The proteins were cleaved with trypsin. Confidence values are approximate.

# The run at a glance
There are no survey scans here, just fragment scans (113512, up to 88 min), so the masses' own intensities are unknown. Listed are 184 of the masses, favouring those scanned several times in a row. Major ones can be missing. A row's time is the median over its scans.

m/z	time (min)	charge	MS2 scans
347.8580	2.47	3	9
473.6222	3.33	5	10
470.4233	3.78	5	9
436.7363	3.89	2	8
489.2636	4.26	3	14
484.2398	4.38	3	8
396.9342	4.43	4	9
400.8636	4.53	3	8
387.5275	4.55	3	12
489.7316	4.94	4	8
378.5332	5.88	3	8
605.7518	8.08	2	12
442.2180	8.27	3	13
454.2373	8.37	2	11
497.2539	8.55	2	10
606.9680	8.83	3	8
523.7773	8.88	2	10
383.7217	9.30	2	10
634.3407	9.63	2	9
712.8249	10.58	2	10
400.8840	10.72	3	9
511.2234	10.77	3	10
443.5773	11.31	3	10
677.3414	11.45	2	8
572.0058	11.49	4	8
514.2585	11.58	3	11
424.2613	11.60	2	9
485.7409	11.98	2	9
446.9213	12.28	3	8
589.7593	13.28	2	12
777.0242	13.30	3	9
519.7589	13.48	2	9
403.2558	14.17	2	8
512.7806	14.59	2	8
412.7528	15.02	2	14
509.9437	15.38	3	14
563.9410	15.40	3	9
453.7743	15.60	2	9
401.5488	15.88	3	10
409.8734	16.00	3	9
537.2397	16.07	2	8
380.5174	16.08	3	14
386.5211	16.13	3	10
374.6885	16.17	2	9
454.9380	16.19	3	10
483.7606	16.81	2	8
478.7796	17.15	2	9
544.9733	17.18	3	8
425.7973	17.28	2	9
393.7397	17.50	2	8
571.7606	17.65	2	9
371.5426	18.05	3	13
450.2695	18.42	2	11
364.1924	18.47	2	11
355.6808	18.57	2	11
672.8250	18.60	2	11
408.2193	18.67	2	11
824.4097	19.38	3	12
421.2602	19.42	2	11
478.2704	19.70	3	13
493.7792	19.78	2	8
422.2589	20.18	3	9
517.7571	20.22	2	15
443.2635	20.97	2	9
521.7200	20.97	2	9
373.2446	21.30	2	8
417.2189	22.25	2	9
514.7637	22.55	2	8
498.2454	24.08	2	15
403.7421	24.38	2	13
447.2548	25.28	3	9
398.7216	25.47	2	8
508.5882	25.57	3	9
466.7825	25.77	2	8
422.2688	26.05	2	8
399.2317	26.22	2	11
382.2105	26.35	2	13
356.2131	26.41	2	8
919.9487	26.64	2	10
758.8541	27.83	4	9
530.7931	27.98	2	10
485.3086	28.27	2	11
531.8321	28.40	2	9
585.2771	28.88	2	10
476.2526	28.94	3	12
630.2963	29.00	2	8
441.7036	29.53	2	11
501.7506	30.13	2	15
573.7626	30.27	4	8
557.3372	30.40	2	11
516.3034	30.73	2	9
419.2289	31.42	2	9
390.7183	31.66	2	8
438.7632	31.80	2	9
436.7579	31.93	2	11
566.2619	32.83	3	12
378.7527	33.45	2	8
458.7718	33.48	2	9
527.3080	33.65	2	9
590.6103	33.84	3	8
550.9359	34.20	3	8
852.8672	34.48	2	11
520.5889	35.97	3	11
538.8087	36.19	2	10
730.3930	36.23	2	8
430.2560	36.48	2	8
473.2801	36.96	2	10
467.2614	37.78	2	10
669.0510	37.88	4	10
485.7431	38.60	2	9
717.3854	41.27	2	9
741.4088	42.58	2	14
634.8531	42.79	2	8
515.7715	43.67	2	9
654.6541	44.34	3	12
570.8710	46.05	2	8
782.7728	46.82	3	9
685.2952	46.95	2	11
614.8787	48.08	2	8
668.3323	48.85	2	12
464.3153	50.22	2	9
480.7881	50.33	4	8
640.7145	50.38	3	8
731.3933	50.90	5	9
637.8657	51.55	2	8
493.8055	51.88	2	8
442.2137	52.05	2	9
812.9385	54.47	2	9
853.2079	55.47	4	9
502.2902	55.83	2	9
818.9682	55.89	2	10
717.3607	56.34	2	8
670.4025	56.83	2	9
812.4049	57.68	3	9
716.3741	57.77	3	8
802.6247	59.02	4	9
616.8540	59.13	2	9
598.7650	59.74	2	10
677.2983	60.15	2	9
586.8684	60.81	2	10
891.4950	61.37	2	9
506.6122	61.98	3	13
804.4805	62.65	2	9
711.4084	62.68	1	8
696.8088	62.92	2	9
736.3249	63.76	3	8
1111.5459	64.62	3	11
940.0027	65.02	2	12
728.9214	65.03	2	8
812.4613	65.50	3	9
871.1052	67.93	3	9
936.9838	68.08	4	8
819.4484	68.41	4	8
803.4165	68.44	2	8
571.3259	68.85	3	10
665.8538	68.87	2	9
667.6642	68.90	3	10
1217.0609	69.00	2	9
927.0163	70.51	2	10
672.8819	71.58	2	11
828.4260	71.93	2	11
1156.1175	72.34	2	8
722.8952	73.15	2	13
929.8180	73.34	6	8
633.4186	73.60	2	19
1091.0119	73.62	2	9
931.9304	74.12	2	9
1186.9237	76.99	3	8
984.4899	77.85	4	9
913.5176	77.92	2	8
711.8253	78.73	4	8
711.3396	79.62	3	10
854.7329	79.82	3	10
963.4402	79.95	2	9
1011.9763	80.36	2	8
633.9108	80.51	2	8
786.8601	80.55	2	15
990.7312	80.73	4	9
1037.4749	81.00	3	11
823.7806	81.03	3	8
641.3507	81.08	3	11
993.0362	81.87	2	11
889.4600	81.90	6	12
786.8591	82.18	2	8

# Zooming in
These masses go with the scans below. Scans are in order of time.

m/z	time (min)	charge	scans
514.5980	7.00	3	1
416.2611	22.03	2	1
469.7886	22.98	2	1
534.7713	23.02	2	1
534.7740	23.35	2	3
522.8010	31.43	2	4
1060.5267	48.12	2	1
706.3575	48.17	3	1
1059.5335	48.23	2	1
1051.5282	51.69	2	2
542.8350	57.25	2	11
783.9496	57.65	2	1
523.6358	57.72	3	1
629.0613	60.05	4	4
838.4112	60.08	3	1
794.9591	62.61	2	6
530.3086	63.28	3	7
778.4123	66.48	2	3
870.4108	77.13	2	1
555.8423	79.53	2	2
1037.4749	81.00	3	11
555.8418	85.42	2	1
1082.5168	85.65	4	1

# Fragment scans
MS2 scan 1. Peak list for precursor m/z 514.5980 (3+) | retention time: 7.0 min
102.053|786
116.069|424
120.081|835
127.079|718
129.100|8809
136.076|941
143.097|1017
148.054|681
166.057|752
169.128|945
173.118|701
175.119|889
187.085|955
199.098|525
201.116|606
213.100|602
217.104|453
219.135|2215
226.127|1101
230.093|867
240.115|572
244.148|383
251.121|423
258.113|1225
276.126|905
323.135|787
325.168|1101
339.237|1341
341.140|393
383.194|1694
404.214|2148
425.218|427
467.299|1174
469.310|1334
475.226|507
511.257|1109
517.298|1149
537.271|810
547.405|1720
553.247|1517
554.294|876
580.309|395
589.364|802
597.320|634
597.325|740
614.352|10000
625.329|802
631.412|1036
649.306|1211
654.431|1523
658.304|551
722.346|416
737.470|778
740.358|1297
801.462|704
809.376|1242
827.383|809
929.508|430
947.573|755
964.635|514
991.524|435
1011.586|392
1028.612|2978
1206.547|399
Leading candidate: DNKPVADSTPLKQE [high, 99%]
Fragment annotation: internal PLK = 339.237, internal PVAD = 383.194, y3+ = 404.214, internal PLKQ = 467.299, y4+ = 517.298, b5-NH3+ = 537.271, b5+ = 554.294, y5-NH3+ = 597.325, y5+ = 614.352, b6+ = 625.329, b7-H2O+ = 722.346, b7+ = 740.358, b8-H2O+ = 809.376, b8+ = 827.383

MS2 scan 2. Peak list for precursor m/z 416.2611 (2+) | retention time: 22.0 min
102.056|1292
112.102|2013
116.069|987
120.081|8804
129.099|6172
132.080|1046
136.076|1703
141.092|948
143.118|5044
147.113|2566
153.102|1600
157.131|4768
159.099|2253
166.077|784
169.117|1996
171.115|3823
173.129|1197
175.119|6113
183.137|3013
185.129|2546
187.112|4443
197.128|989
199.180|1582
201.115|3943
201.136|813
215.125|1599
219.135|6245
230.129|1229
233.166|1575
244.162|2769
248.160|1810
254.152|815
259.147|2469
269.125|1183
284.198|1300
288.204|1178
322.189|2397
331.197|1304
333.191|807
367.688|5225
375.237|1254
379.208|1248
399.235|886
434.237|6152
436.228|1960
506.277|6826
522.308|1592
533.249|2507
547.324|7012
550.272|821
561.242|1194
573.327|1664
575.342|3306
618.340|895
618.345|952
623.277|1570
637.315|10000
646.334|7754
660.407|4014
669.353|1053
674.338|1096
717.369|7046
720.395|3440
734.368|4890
Leading candidate: GLLLTTGR with an M+1 precursor [high, 99%]
Fragment annotation: a2+ = 143.118, b2-H2O+ = 153.102, b2+ = 171.115, y1+ = 175.119, b3+ = 284.198, y6-NH3++ = 322.189, y3+ = 333.191, y4+ = 434.237, y5+ = 547.324, y6+ = 660.407

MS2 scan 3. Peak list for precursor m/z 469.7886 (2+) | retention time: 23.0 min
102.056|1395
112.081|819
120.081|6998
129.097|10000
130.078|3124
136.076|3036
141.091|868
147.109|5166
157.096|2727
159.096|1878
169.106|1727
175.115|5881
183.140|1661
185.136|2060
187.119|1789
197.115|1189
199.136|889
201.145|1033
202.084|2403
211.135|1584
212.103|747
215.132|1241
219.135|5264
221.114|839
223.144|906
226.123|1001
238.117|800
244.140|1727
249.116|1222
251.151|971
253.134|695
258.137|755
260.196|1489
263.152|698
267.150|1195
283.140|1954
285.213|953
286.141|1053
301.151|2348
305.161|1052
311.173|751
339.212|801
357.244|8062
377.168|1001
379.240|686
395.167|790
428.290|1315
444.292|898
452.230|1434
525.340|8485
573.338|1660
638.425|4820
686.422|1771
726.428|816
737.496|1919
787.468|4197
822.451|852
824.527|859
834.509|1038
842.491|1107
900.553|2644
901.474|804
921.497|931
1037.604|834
Leading candidate: NSVLPAPLK [high, 99%]
Fragment annotation: b2+ = 202.084, y2+ = 260.196, b3-H2O+ = 283.140, b3+ = 301.151, y3+ = 357.244, y4+ = 428.290, y5+ = 525.340, y6+ = 638.425, y7+ = 737.496, y8+ = 824.527

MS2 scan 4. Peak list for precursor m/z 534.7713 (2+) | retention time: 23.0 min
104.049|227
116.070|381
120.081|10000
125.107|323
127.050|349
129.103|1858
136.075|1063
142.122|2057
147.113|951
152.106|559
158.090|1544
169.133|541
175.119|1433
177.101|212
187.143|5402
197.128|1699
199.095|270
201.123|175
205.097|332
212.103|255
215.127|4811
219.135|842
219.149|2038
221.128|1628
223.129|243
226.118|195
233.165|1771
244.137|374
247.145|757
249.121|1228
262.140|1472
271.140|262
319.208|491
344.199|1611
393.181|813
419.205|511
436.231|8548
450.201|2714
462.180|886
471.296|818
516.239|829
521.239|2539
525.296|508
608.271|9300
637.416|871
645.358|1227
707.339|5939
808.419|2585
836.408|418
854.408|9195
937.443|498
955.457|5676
Leading candidate: ITFVSAGMDK [high, 99%]
Fragment annotation: immonium F = 120.081, y1-H2O+ = 129.103, y1+ = 147.113, a2+ = 187.143, b2-H2O+ = 197.128, internal FV-CO = 219.149, internal TF-CO = 221.128, internal FV = 247.145, internal TF = 249.121, y2+ = 262.140, b3-H2O+ = 344.199, y3+ = 393.181, y4+ = 450.201, y5+ = 521.239, y6+ = 608.271, y7+ = 707.339, y8+ = 854.408, y9-H2O+ = 937.443, y9+ = 955.457

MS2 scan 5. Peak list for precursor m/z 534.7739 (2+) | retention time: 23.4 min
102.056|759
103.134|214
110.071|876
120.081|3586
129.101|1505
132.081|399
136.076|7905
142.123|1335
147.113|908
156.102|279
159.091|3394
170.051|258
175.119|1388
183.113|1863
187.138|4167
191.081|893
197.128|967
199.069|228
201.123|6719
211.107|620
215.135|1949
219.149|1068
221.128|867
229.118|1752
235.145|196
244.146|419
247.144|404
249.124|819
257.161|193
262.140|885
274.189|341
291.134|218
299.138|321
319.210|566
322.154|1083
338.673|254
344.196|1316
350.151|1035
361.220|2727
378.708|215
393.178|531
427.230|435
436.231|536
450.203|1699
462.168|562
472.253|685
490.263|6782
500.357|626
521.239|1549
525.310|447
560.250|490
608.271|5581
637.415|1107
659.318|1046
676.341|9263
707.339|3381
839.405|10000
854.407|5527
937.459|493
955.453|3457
Same precursor as scan 4 and at about the same time. The peaks in common include scan 4's y2+, y3+, y4+, y5+, y6+, y7+, y8+ and y9+.
Leading candidate: ITFVSAGMDK [high, 99%]
Fragment annotation: immonium F = 120.081, y1-H2O+ = 129.101, y1+ = 147.113, b2-H2O+ = 197.128, b2+ = 215.135, y2+ = 262.140, b3-H2O+ = 344.196, y3+ = 393.178, y4+ = 450.203, y5+ = 521.239, y6+ = 608.271, y7+ = 707.339, y8+ = 854.407, y9+ = 955.453

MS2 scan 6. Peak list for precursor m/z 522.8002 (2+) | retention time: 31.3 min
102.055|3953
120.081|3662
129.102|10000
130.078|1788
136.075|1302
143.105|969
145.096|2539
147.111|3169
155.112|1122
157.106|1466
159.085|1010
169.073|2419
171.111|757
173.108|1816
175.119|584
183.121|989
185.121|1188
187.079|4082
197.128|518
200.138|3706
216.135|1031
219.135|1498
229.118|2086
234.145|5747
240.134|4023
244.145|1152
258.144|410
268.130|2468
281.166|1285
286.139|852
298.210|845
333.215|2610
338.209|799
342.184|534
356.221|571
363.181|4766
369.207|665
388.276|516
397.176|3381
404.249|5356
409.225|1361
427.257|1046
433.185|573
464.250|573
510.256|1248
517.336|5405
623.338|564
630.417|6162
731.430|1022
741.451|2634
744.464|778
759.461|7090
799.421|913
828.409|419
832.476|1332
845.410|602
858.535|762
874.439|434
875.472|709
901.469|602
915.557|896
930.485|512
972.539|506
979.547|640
Leading candidate: EGVELLAVSK [high, 99%]
Fragment annotation: a1+ = 102.055, y1-H2O+ = 129.102, y1+ = 147.111, internal AV = 171.111, y2-H2O+ = 216.135, internal VE = 229.118, y2+ = 234.145, a3+ = 258.144, b3-H2O+ = 268.130, b3+ = 286.139, y3+ = 333.215, internal ELL-H2O = 338.209, internal ELL = 356.221, b4-H2O+ = 397.176, y4+ = 404.249, internal ELLA = 427.257, b5-H2O+ = 510.256, y5+ = 517.336, b6-H2O+ = 623.338, y6+ = 630.417, y7-H2O+ = 741.451, y7+ = 759.461, y8+ = 858.535, y9+ = 915.557

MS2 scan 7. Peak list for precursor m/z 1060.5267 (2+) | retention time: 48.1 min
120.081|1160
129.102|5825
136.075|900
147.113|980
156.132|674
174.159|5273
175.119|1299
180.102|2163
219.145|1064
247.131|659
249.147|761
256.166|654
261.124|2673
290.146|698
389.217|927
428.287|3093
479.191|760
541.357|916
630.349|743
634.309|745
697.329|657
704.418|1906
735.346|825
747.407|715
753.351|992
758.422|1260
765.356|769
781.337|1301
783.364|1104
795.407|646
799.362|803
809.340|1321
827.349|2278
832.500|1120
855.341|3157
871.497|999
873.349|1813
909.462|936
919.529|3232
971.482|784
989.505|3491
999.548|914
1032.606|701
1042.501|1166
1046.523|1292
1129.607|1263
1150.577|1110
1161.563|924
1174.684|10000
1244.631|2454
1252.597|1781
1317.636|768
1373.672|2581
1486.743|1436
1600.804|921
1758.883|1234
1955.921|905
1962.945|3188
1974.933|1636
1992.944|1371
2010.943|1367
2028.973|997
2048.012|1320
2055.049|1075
Leading candidate: IM[+15.9949]VGTNLEDEQ[+0.9840]LQQIVDR with an M+2 precursor [fairly high, 85%]
Fragment annotation: y1+ = 175.119, b2+ = 261.124, y2+ = 290.146, y3+ = 389.217, y5+ = 630.349, y12-NH3++ = 735.346, y6+ = 758.422, y7+ = 871.497, y9+ = 1129.607, y10+ = 1244.631, y11+ = 1373.672, y12+ = 1486.743, y13+ = 1600.804, y15+ = 1758.883

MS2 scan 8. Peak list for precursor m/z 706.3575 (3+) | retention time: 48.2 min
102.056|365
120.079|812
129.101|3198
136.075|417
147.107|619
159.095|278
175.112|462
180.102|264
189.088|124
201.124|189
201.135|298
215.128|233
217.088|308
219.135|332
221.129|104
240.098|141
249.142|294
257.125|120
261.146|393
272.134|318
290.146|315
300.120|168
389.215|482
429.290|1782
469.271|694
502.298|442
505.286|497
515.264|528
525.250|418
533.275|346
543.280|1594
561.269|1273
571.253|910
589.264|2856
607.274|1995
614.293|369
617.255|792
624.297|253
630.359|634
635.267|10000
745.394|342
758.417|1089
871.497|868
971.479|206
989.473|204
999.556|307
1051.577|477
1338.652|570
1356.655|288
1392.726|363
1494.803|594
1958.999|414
Leading candidate: IM[+15.9949]VGTNLEDEQLQQIVDR [fairly high, 90%]
Fragment annotation: immonium E = 102.056, y2-H2O+ = 272.134, y2+ = 290.146, y3+ = 389.215, y4+ = 502.298, b6-H2O+ = 614.293, y5+ = 630.359, b7+ = 745.394, y6+ = 758.417, y7+ = 871.497, b9+ = 989.473, y8+ = 999.556

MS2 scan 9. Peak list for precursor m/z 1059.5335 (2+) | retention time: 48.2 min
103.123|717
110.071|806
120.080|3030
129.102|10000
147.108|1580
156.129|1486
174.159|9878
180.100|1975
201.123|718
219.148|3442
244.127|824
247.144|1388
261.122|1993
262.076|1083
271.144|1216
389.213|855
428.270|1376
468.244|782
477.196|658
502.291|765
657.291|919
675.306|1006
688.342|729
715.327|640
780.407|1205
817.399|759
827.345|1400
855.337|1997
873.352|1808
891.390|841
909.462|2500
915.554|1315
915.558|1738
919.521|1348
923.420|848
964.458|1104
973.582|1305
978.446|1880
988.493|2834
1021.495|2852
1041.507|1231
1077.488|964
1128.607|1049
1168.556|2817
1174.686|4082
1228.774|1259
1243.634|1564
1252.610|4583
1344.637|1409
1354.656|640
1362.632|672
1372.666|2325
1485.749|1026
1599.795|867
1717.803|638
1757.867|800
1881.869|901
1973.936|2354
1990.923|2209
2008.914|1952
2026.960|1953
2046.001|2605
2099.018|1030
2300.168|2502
Leading candidate: IM[+15.9949]VGTNLEDEQLQQIVDR with an M+1 precursor [fairly high, 90%]
Fragment annotation: b2+ = 261.122, y3+ = 389.213, y4+ = 502.291, y9+ = 1128.607, y10+ = 1243.634, y11-H2O+ = 1354.656, y11+ = 1372.666, y12+ = 1485.749, y13+ = 1599.795, y15+ = 1757.867

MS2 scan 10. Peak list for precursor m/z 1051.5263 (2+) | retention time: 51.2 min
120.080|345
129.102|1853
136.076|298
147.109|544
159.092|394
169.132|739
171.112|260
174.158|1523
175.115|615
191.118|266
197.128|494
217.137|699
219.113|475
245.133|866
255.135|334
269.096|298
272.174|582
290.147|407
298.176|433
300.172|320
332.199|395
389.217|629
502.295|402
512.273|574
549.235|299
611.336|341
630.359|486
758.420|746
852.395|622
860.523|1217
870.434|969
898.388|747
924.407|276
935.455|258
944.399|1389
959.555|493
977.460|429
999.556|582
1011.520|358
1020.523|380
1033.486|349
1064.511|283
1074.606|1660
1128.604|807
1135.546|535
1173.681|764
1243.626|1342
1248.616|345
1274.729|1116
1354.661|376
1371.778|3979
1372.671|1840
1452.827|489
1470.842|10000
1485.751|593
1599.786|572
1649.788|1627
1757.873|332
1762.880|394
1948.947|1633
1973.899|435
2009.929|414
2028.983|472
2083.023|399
Leading candidate: IMVGTNLEDEQLQQIVDR with an M+1 precursor [fairly high, 85%] or IMVGTN[+0.9840]LEDEQLQQIVDR [very low, 5%]
The extra dalton could be deamidation or an isotope peak.
Fragment annotation (first sequence): a2+ = 217.137, b2+ = 245.133, y2+ = 290.147, y3+ = 389.217, y4+ = 502.295, y5+ = 630.359, y6+ = 758.420, y15-H2O++ = 870.434, y8+ = 999.556, y9+ = 1128.604, y10+ = 1243.626, y11-H2O+ = 1354.661, y11+ = 1372.671, y12+ = 1485.751, b14+ = 1599.786, y15+ = 1757.873

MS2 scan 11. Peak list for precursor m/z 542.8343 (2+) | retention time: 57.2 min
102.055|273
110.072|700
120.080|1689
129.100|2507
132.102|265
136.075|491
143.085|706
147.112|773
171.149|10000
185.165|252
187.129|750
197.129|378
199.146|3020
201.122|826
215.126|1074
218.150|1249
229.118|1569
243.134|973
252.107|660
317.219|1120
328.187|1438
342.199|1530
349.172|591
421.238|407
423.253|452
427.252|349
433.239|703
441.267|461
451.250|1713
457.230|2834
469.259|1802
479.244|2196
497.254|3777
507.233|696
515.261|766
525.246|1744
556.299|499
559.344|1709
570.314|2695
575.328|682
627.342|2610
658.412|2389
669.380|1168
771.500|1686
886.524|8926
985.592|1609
Leading candidate: VVDLVELVAK [high, 99%]
Fragment annotation: immonium E = 102.055, y1+ = 147.112, a2+ = 171.149, b2+ = 199.146, y2-NH3+ = 201.122, y2+ = 218.150, internal DL = 229.118, internal EL = 243.134, y3+ = 317.219, internal VDL = 328.187, b4+ = 427.252, internal DLVE = 457.230, y5+ = 559.344, y6+ = 658.412, y7+ = 771.500, y8+ = 886.524, y9+ = 985.592

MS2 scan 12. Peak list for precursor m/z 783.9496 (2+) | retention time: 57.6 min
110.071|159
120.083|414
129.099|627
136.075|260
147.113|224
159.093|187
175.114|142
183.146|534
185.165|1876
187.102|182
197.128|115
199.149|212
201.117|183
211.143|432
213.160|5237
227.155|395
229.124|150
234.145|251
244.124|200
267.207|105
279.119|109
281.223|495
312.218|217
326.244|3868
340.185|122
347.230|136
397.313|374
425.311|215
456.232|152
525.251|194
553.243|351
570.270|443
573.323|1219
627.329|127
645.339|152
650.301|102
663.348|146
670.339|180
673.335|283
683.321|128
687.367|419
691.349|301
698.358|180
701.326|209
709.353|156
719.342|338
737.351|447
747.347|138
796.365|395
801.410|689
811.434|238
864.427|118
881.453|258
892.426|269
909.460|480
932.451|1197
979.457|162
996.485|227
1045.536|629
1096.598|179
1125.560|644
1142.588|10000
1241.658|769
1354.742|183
Leading candidate: VLLVPLMNNPELSK [high, 99%]
Fragment annotation: y1+ = 147.113, a2+ = 185.165, internal VP = 197.128, internal PL = 211.143, b2+ = 213.160, y2+ = 234.145, b3+ = 326.244, internal PEL = 340.185, y3+ = 347.230, b4+ = 425.311, internal PLMNN = 570.270, y5+ = 573.323, y6-NH3+ = 670.339, y6+ = 687.367, y7+ = 801.410, y8+ = 932.451, y9+ = 1045.536, y10-NH3+ = 1125.560, y10+ = 1142.588, y11+ = 1241.658, y12+ = 1354.742

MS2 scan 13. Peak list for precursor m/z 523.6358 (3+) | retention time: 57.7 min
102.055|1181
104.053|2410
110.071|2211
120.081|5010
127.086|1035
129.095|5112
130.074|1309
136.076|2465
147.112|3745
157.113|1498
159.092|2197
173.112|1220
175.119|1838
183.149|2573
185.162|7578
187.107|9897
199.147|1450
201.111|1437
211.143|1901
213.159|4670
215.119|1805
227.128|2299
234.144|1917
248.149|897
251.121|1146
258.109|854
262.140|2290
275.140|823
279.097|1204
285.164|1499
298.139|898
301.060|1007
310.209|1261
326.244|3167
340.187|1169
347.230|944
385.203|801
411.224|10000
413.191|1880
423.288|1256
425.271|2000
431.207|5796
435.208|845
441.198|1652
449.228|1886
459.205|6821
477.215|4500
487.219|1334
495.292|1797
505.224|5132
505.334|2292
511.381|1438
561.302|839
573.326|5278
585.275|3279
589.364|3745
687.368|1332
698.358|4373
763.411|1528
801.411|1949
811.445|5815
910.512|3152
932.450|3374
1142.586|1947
Leading candidate: VLLVPLMNNPELSK with an M+2 precursor [high, 99%]
Fragment annotation: immonium E = 102.055, immonium M = 104.053, y1+ = 147.112, a2+ = 185.162, b2+ = 213.159, y2+ = 234.144, b3+ = 326.244, internal PEL = 340.187, y3+ = 347.230, y5+ = 573.326, y6+ = 687.368, y7+ = 801.411, y8+ = 932.450, y10+ = 1142.586

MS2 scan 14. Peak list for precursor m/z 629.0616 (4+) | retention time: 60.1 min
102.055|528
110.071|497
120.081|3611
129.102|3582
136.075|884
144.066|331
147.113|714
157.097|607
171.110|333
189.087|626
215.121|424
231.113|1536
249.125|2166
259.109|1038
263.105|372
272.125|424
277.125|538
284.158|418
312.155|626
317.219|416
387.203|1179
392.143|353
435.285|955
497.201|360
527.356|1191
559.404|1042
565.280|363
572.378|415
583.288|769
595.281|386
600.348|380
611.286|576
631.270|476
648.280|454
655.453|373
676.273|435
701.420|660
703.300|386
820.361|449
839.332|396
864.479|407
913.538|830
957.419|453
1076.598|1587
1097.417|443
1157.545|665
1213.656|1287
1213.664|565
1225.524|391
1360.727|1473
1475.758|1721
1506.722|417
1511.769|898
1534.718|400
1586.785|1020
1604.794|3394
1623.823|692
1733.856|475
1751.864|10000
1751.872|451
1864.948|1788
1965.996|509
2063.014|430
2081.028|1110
Leading candidate: EFGVDTIFEDFHYEEKPLVAK [high, 99%]
Fragment annotation: a1+ = 102.055, immonium H = 110.071, immonium F = 120.081, y1-H2O+ = 129.102, immonium Y = 136.075, y1+ = 147.113, internal GV = 157.097, a2+ = 249.125, b2-H2O+ = 259.109, internal DF = 263.105, internal GVD = 272.125, y3+ = 317.219, internal FED = 392.143, y5+ = 527.356, b6-H2O+ = 631.270, y6+ = 655.453, y8+ = 913.538, y9+ = 1076.598, y10+ = 1213.656, y11+ = 1360.727, y12+ = 1475.758, y13-H2O+ = 1586.785, y13+ = 1604.794, y14-H2O+ = 1733.856, y14+ = 1751.864, y15+ = 1864.948, y16+ = 1965.996, y17-H2O+ = 2063.014, y17+ = 2081.028

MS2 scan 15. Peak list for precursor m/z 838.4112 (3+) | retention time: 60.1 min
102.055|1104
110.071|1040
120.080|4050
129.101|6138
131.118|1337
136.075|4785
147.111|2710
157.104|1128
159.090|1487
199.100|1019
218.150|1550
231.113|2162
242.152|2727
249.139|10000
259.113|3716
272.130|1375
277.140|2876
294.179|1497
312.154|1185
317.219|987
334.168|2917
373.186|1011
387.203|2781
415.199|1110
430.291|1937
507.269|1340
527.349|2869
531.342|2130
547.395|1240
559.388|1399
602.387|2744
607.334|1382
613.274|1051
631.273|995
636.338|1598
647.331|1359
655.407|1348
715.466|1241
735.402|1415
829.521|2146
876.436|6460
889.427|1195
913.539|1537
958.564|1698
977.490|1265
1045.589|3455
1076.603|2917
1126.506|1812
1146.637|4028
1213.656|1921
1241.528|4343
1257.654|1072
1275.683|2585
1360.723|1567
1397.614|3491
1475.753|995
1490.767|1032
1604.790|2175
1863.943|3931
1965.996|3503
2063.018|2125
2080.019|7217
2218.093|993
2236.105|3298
Same neutral mass as scan 14, in a different charge state and at about the same time. Shared peaks include that scan's y5+, y8+, y9+, y10+, y11+, y12+, y13+ and y16+.
Leading candidate: EFGVDTIFEDFHYEEKPLVAK [high, 99%]
Fragment annotation: a1+ = 102.055, immonium H = 110.071, immonium F = 120.080, y1-H2O+ = 129.101, immonium Y = 136.075, y1+ = 147.111, y2+ = 218.150, y3+ = 317.219, b4-H2O+ = 415.199, y5+ = 527.349, y10++ = 607.334, b6-H2O+ = 631.273, y14++ = 876.436, y8+ = 913.539, y9+ = 1076.603, y10+ = 1213.656, y11+ = 1360.723, y12+ = 1475.753, y13+ = 1604.790, y16+ = 1965.996, y17-H2O+ = 2063.018

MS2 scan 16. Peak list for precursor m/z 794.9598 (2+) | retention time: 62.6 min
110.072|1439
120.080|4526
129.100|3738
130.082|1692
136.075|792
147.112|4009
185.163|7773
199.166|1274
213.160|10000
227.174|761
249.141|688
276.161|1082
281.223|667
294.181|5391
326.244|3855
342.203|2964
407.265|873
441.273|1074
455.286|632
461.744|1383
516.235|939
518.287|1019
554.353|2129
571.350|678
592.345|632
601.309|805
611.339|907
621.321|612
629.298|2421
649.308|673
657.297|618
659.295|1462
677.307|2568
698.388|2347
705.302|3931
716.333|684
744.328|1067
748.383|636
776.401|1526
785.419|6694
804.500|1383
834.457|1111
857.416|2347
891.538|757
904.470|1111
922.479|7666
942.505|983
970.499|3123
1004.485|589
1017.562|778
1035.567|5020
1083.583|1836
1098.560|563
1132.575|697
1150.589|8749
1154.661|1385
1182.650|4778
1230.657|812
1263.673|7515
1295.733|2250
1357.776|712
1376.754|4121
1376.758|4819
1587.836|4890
Leading candidate: LVLLDLHSSGFIFK [high, 99%]
Fragment annotation: immonium H = 110.072, immonium F = 120.080, y1+ = 147.112, a2+ = 185.163, b2+ = 213.160, internal LL = 227.174, y2+ = 294.181, b3+ = 326.244, internal LLD = 342.203, y3+ = 407.265, internal VLLD = 441.273, internal LLDL = 455.286, y8++ = 461.744, b5+ = 554.353, y6+ = 698.388, y7+ = 785.419, b7+ = 804.500, b8+ = 891.538, y8-H2O+ = 904.470, y8+ = 922.479, y10-H2O+ = 1132.575, y10+ = 1150.589, a11+ = 1154.661, b11+ = 1182.650, y11+ = 1263.673, b12+ = 1295.733, y12+ = 1376.758

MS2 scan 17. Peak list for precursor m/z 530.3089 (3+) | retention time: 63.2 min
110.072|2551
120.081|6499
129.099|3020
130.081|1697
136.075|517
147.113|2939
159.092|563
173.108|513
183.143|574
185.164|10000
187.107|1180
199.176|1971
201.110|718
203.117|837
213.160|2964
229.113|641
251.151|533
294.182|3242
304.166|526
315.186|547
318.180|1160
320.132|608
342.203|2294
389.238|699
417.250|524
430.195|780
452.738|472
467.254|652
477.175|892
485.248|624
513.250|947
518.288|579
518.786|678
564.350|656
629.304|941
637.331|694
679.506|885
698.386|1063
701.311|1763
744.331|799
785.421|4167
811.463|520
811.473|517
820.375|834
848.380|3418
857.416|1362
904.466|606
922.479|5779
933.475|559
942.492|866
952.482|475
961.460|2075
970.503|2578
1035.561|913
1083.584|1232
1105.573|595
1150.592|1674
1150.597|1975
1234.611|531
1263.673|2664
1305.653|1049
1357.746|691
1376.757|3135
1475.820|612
Same neutral mass as scan 16, at another charge. The peaks in common include scan 16's y1+, y2+, y6+, y7+, y8+, y10+, y11+ and y12+.
Leading candidate: LVLLDLHSSGFIFK [high, 99%]
Fragment annotation: immonium H = 110.072, immonium F = 120.081, y1+ = 147.113, a2+ = 185.164, b2+ = 213.160, internal LH = 251.151, y2+ = 294.182, internal GFI = 318.180, internal LLD = 342.203, y8-H2O++ = 452.738, y6+ = 698.386, y7+ = 785.421, y8-H2O+ = 904.466, y8+ = 922.479, y9+ = 1035.561, y10+ = 1150.592, y11+ = 1263.673, y12+ = 1376.757, y13+ = 1475.820

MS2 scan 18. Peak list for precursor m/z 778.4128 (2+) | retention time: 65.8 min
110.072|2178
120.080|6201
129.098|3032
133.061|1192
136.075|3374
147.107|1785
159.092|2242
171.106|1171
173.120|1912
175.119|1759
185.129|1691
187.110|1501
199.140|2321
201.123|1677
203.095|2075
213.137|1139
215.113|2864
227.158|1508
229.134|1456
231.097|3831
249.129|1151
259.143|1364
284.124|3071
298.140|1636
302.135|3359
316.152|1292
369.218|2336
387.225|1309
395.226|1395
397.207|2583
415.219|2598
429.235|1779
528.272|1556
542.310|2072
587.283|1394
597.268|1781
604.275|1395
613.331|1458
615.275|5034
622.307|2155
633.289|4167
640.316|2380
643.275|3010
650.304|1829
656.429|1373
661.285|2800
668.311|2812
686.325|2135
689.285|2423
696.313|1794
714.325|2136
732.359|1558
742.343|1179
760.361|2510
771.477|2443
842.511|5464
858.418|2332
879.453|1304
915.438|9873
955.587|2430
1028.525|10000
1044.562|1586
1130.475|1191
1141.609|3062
Leading candidate: VDSLIIGGGMAFTFK [fairly high, 90%] or VDSIIIGGGMAFTFK [very low, 10%]
Mass alone cannot separate the I and L versions.
Fragment annotation (first sequence): immonium F = 120.080, a2+ = 187.110, b3-H2O+ = 284.124, internal DSL-H2O = 298.140, b3+ = 302.135, internal DSL = 316.152, a4+ = 387.225, y3+ = 395.226, b4-H2O+ = 397.207, b4+ = 415.219, internal DSLI = 429.235, y5+ = 613.331, y8+ = 858.418, y9+ = 915.438, y10+ = 1028.525, y11+ = 1141.609

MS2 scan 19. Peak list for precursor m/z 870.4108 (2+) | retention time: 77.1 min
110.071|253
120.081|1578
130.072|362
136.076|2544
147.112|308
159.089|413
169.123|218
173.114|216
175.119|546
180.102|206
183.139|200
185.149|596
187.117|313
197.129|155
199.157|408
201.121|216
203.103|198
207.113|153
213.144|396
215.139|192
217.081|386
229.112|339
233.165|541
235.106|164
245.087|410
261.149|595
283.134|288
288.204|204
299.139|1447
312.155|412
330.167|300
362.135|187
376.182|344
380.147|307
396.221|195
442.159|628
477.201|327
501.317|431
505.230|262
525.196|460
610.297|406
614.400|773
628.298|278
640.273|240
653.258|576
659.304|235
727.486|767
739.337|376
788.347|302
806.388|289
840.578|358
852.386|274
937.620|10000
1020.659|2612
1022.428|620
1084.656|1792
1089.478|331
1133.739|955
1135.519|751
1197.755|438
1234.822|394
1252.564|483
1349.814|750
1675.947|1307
Leading candidate: FLDEVLSFESDFYK with an M+1 precursor [medium, 70%]
Fragment annotation: immonium F = 120.081, immonium Y = 136.076, y1+ = 147.112, a2+ = 233.165, b3+ = 376.182, b4+ = 505.230, y5+ = 659.304, y6+ = 788.347, y8+ = 1022.428, y9+ = 1135.519

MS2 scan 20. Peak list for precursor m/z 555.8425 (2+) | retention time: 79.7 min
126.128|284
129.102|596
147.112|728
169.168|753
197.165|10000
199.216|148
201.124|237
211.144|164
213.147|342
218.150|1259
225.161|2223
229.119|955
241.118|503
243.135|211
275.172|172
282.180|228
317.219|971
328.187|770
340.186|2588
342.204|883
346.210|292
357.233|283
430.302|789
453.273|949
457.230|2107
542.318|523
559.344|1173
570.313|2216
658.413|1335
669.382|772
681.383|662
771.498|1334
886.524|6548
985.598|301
Against scan 11, the neutral mass is about 26.02 Da heavier. The peaks in common include scan 11's y1+, y2+, y3+, y5+, y6+, y7+, y8+ and y9+. Moved by the same mass: scan 11's b2+ to 225.161, b4+ to 453.273.
Leading candidate: [+26.0157]-VVDLVELVAK [fairly high, 85%]
Fragment annotation: y1-H2O+ = 129.102, y1+ = 147.112, a2+ = 197.165, y2-NH3+ = 201.124, y2+ = 218.150, b2+ = 225.161, internal DL = 229.119, internal EL = 243.135, y3+ = 317.219, internal VDL = 328.187, b3+ = 340.186, internal LVE = 342.204, y4+ = 430.302, b4+ = 453.273, internal DLVE = 457.230, y5-NH3+ = 542.318, y5+ = 559.344, y6+ = 658.413, b6+ = 681.383, y7+ = 771.498, y8+ = 886.524, y9+ = 985.598

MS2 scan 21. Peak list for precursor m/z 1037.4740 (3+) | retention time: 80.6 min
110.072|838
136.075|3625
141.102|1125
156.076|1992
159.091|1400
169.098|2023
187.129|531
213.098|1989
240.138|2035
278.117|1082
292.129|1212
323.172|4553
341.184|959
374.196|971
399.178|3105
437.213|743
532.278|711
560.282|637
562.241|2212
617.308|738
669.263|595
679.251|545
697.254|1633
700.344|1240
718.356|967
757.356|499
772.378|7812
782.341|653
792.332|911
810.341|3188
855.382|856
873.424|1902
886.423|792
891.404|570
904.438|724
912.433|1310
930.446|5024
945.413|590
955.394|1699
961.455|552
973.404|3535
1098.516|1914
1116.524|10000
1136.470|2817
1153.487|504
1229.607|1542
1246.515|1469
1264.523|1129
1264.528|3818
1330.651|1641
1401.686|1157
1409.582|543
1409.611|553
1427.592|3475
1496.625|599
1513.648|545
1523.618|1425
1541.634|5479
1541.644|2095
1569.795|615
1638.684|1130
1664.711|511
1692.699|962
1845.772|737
Leading candidate: EEDWHLYYQYNPAATIWGTPLYWGH [high, 99%]
Fragment annotation: immonium H = 110.072, immonium Y = 136.075, internal PA-CO = 141.102, y1+ = 156.076, immonium W = 159.091, internal PA = 169.098, y2+ = 213.098, internal YQ = 292.129, internal PAAT = 341.184, y3+ = 399.178, y7++ = 437.213, y4+ = 562.241, internal PLYWG = 617.308, a5+ = 669.263, b5-H2O+ = 679.251, b5+ = 697.254, y6+ = 772.378, a6+ = 782.341, b6-H2O+ = 792.332, b6+ = 810.341, y7+ = 873.424, y8-H2O+ = 912.433, y8+ = 930.446, a7+ = 945.413, b7-H2O+ = 955.394, b7+ = 973.404, y9-H2O+ = 1098.516, y9+ = 1116.524, b8+ = 1136.470, y10+ = 1229.607, b9-H2O+ = 1246.515, b9+ = 1264.528, y11+ = 1330.651, y12+ = 1401.686, b10-H2O+ = 1409.582, b10+ = 1427.592, b11-H2O+ = 1523.618, b11+ = 1541.634, y14+ = 1569.795, b12+ = 1638.684, b13-NH3+ = 1692.699

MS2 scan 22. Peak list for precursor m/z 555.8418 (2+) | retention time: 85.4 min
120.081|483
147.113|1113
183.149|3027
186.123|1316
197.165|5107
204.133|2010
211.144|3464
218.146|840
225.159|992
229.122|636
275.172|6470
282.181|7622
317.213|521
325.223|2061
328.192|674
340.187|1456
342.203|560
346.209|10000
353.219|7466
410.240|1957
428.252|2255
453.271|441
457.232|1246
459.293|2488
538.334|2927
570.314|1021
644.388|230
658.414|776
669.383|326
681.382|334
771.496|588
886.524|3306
The same precursor as scan 20, but 6 min later. Recurring here: that scan's b2+, b3+, b4+, b6+, y1+, y6+, y7+ and y8+.
Leading candidate: [+26.0157]-VVDLVELVAK [fairly high, 85%]
Fragment annotation: y1+ = 147.113, a2+ = 197.165, b2+ = 225.159, b3+ = 340.187, internal LVE = 342.203, b4+ = 453.271, internal DLVE = 457.232, y6+ = 658.414, b6+ = 681.382, y7+ = 771.496, y8+ = 886.524

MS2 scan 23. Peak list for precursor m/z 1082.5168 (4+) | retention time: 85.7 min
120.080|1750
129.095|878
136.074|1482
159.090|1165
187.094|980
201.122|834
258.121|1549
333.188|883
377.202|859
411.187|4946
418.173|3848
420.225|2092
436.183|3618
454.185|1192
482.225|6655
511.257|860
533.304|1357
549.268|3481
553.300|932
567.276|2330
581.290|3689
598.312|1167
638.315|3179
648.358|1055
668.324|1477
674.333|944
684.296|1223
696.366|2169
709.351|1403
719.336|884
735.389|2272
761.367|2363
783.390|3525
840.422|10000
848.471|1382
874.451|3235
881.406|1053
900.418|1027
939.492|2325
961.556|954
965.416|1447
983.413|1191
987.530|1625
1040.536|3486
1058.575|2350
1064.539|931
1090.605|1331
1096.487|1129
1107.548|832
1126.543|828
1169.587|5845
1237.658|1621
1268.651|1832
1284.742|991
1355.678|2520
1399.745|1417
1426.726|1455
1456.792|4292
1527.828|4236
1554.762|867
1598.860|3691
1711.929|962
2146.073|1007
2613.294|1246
Leading candidate: DYQNTFDVIITDSSDPEGPAASLFQQSYFELLSSALTEK [fairly high, 90%]
Fragment annotation: immonium F = 120.080, immonium Y = 136.074, y3+ = 377.202, y6+ = 648.358, y7+ = 735.389, y8+ = 848.471, y9+ = 961.556, b8-H2O+ = 965.416, b8+ = 983.413, y10+ = 1090.605, b9+ = 1096.487, y11+ = 1237.658, y25-H2O++ = 1355.678, y24+ = 2613.294

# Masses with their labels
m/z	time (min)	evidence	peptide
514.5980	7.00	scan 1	DNKPVADSTPLKQE
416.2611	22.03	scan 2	GLLLTTGR with an M+1 precursor
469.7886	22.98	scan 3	NSVLPAPLK
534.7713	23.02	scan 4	ITFVSAGMDK
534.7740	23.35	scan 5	ITFVSAGMDK
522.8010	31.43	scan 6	EGVELLAVSK
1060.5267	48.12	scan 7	IM[+15.9949]VGTNLEDEQ[+0.9840]LQQIVDR with an M+2 precursor
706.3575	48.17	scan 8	IM[+15.9949]VGTNLEDEQLQQIVDR
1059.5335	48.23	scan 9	IM[+15.9949]VGTNLEDEQLQQIVDR with an M+1 precursor
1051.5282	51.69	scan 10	IMVGTNLEDEQLQQIVDR with an M+1 precursor
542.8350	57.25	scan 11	VVDLVELVAK
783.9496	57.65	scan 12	VLLVPLMNNPELSK
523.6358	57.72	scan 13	VLLVPLMNNPELSK with an M+2 precursor
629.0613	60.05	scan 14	EFGVDTIFEDFHYEEKPLVAK
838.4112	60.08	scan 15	EFGVDTIFEDFHYEEKPLVAK
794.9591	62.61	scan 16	LVLLDLHSSGFIFK
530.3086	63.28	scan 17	LVLLDLHSSGFIFK
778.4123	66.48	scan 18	VDSLIIGGGMAFTFK
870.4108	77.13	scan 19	FLDEVLSFESDFYK with an M+1 precursor (uncertain)
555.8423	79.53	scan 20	[+26.0157]-VVDLVELVAK
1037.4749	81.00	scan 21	EEDWHLYYQYNPAATIWGTPLYWGH
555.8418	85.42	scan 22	[+26.0157]-VVDLVELVAK
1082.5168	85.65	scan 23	DYQNTFDVIITDSSDPEGPAASLFQQSYFELLSSALTEK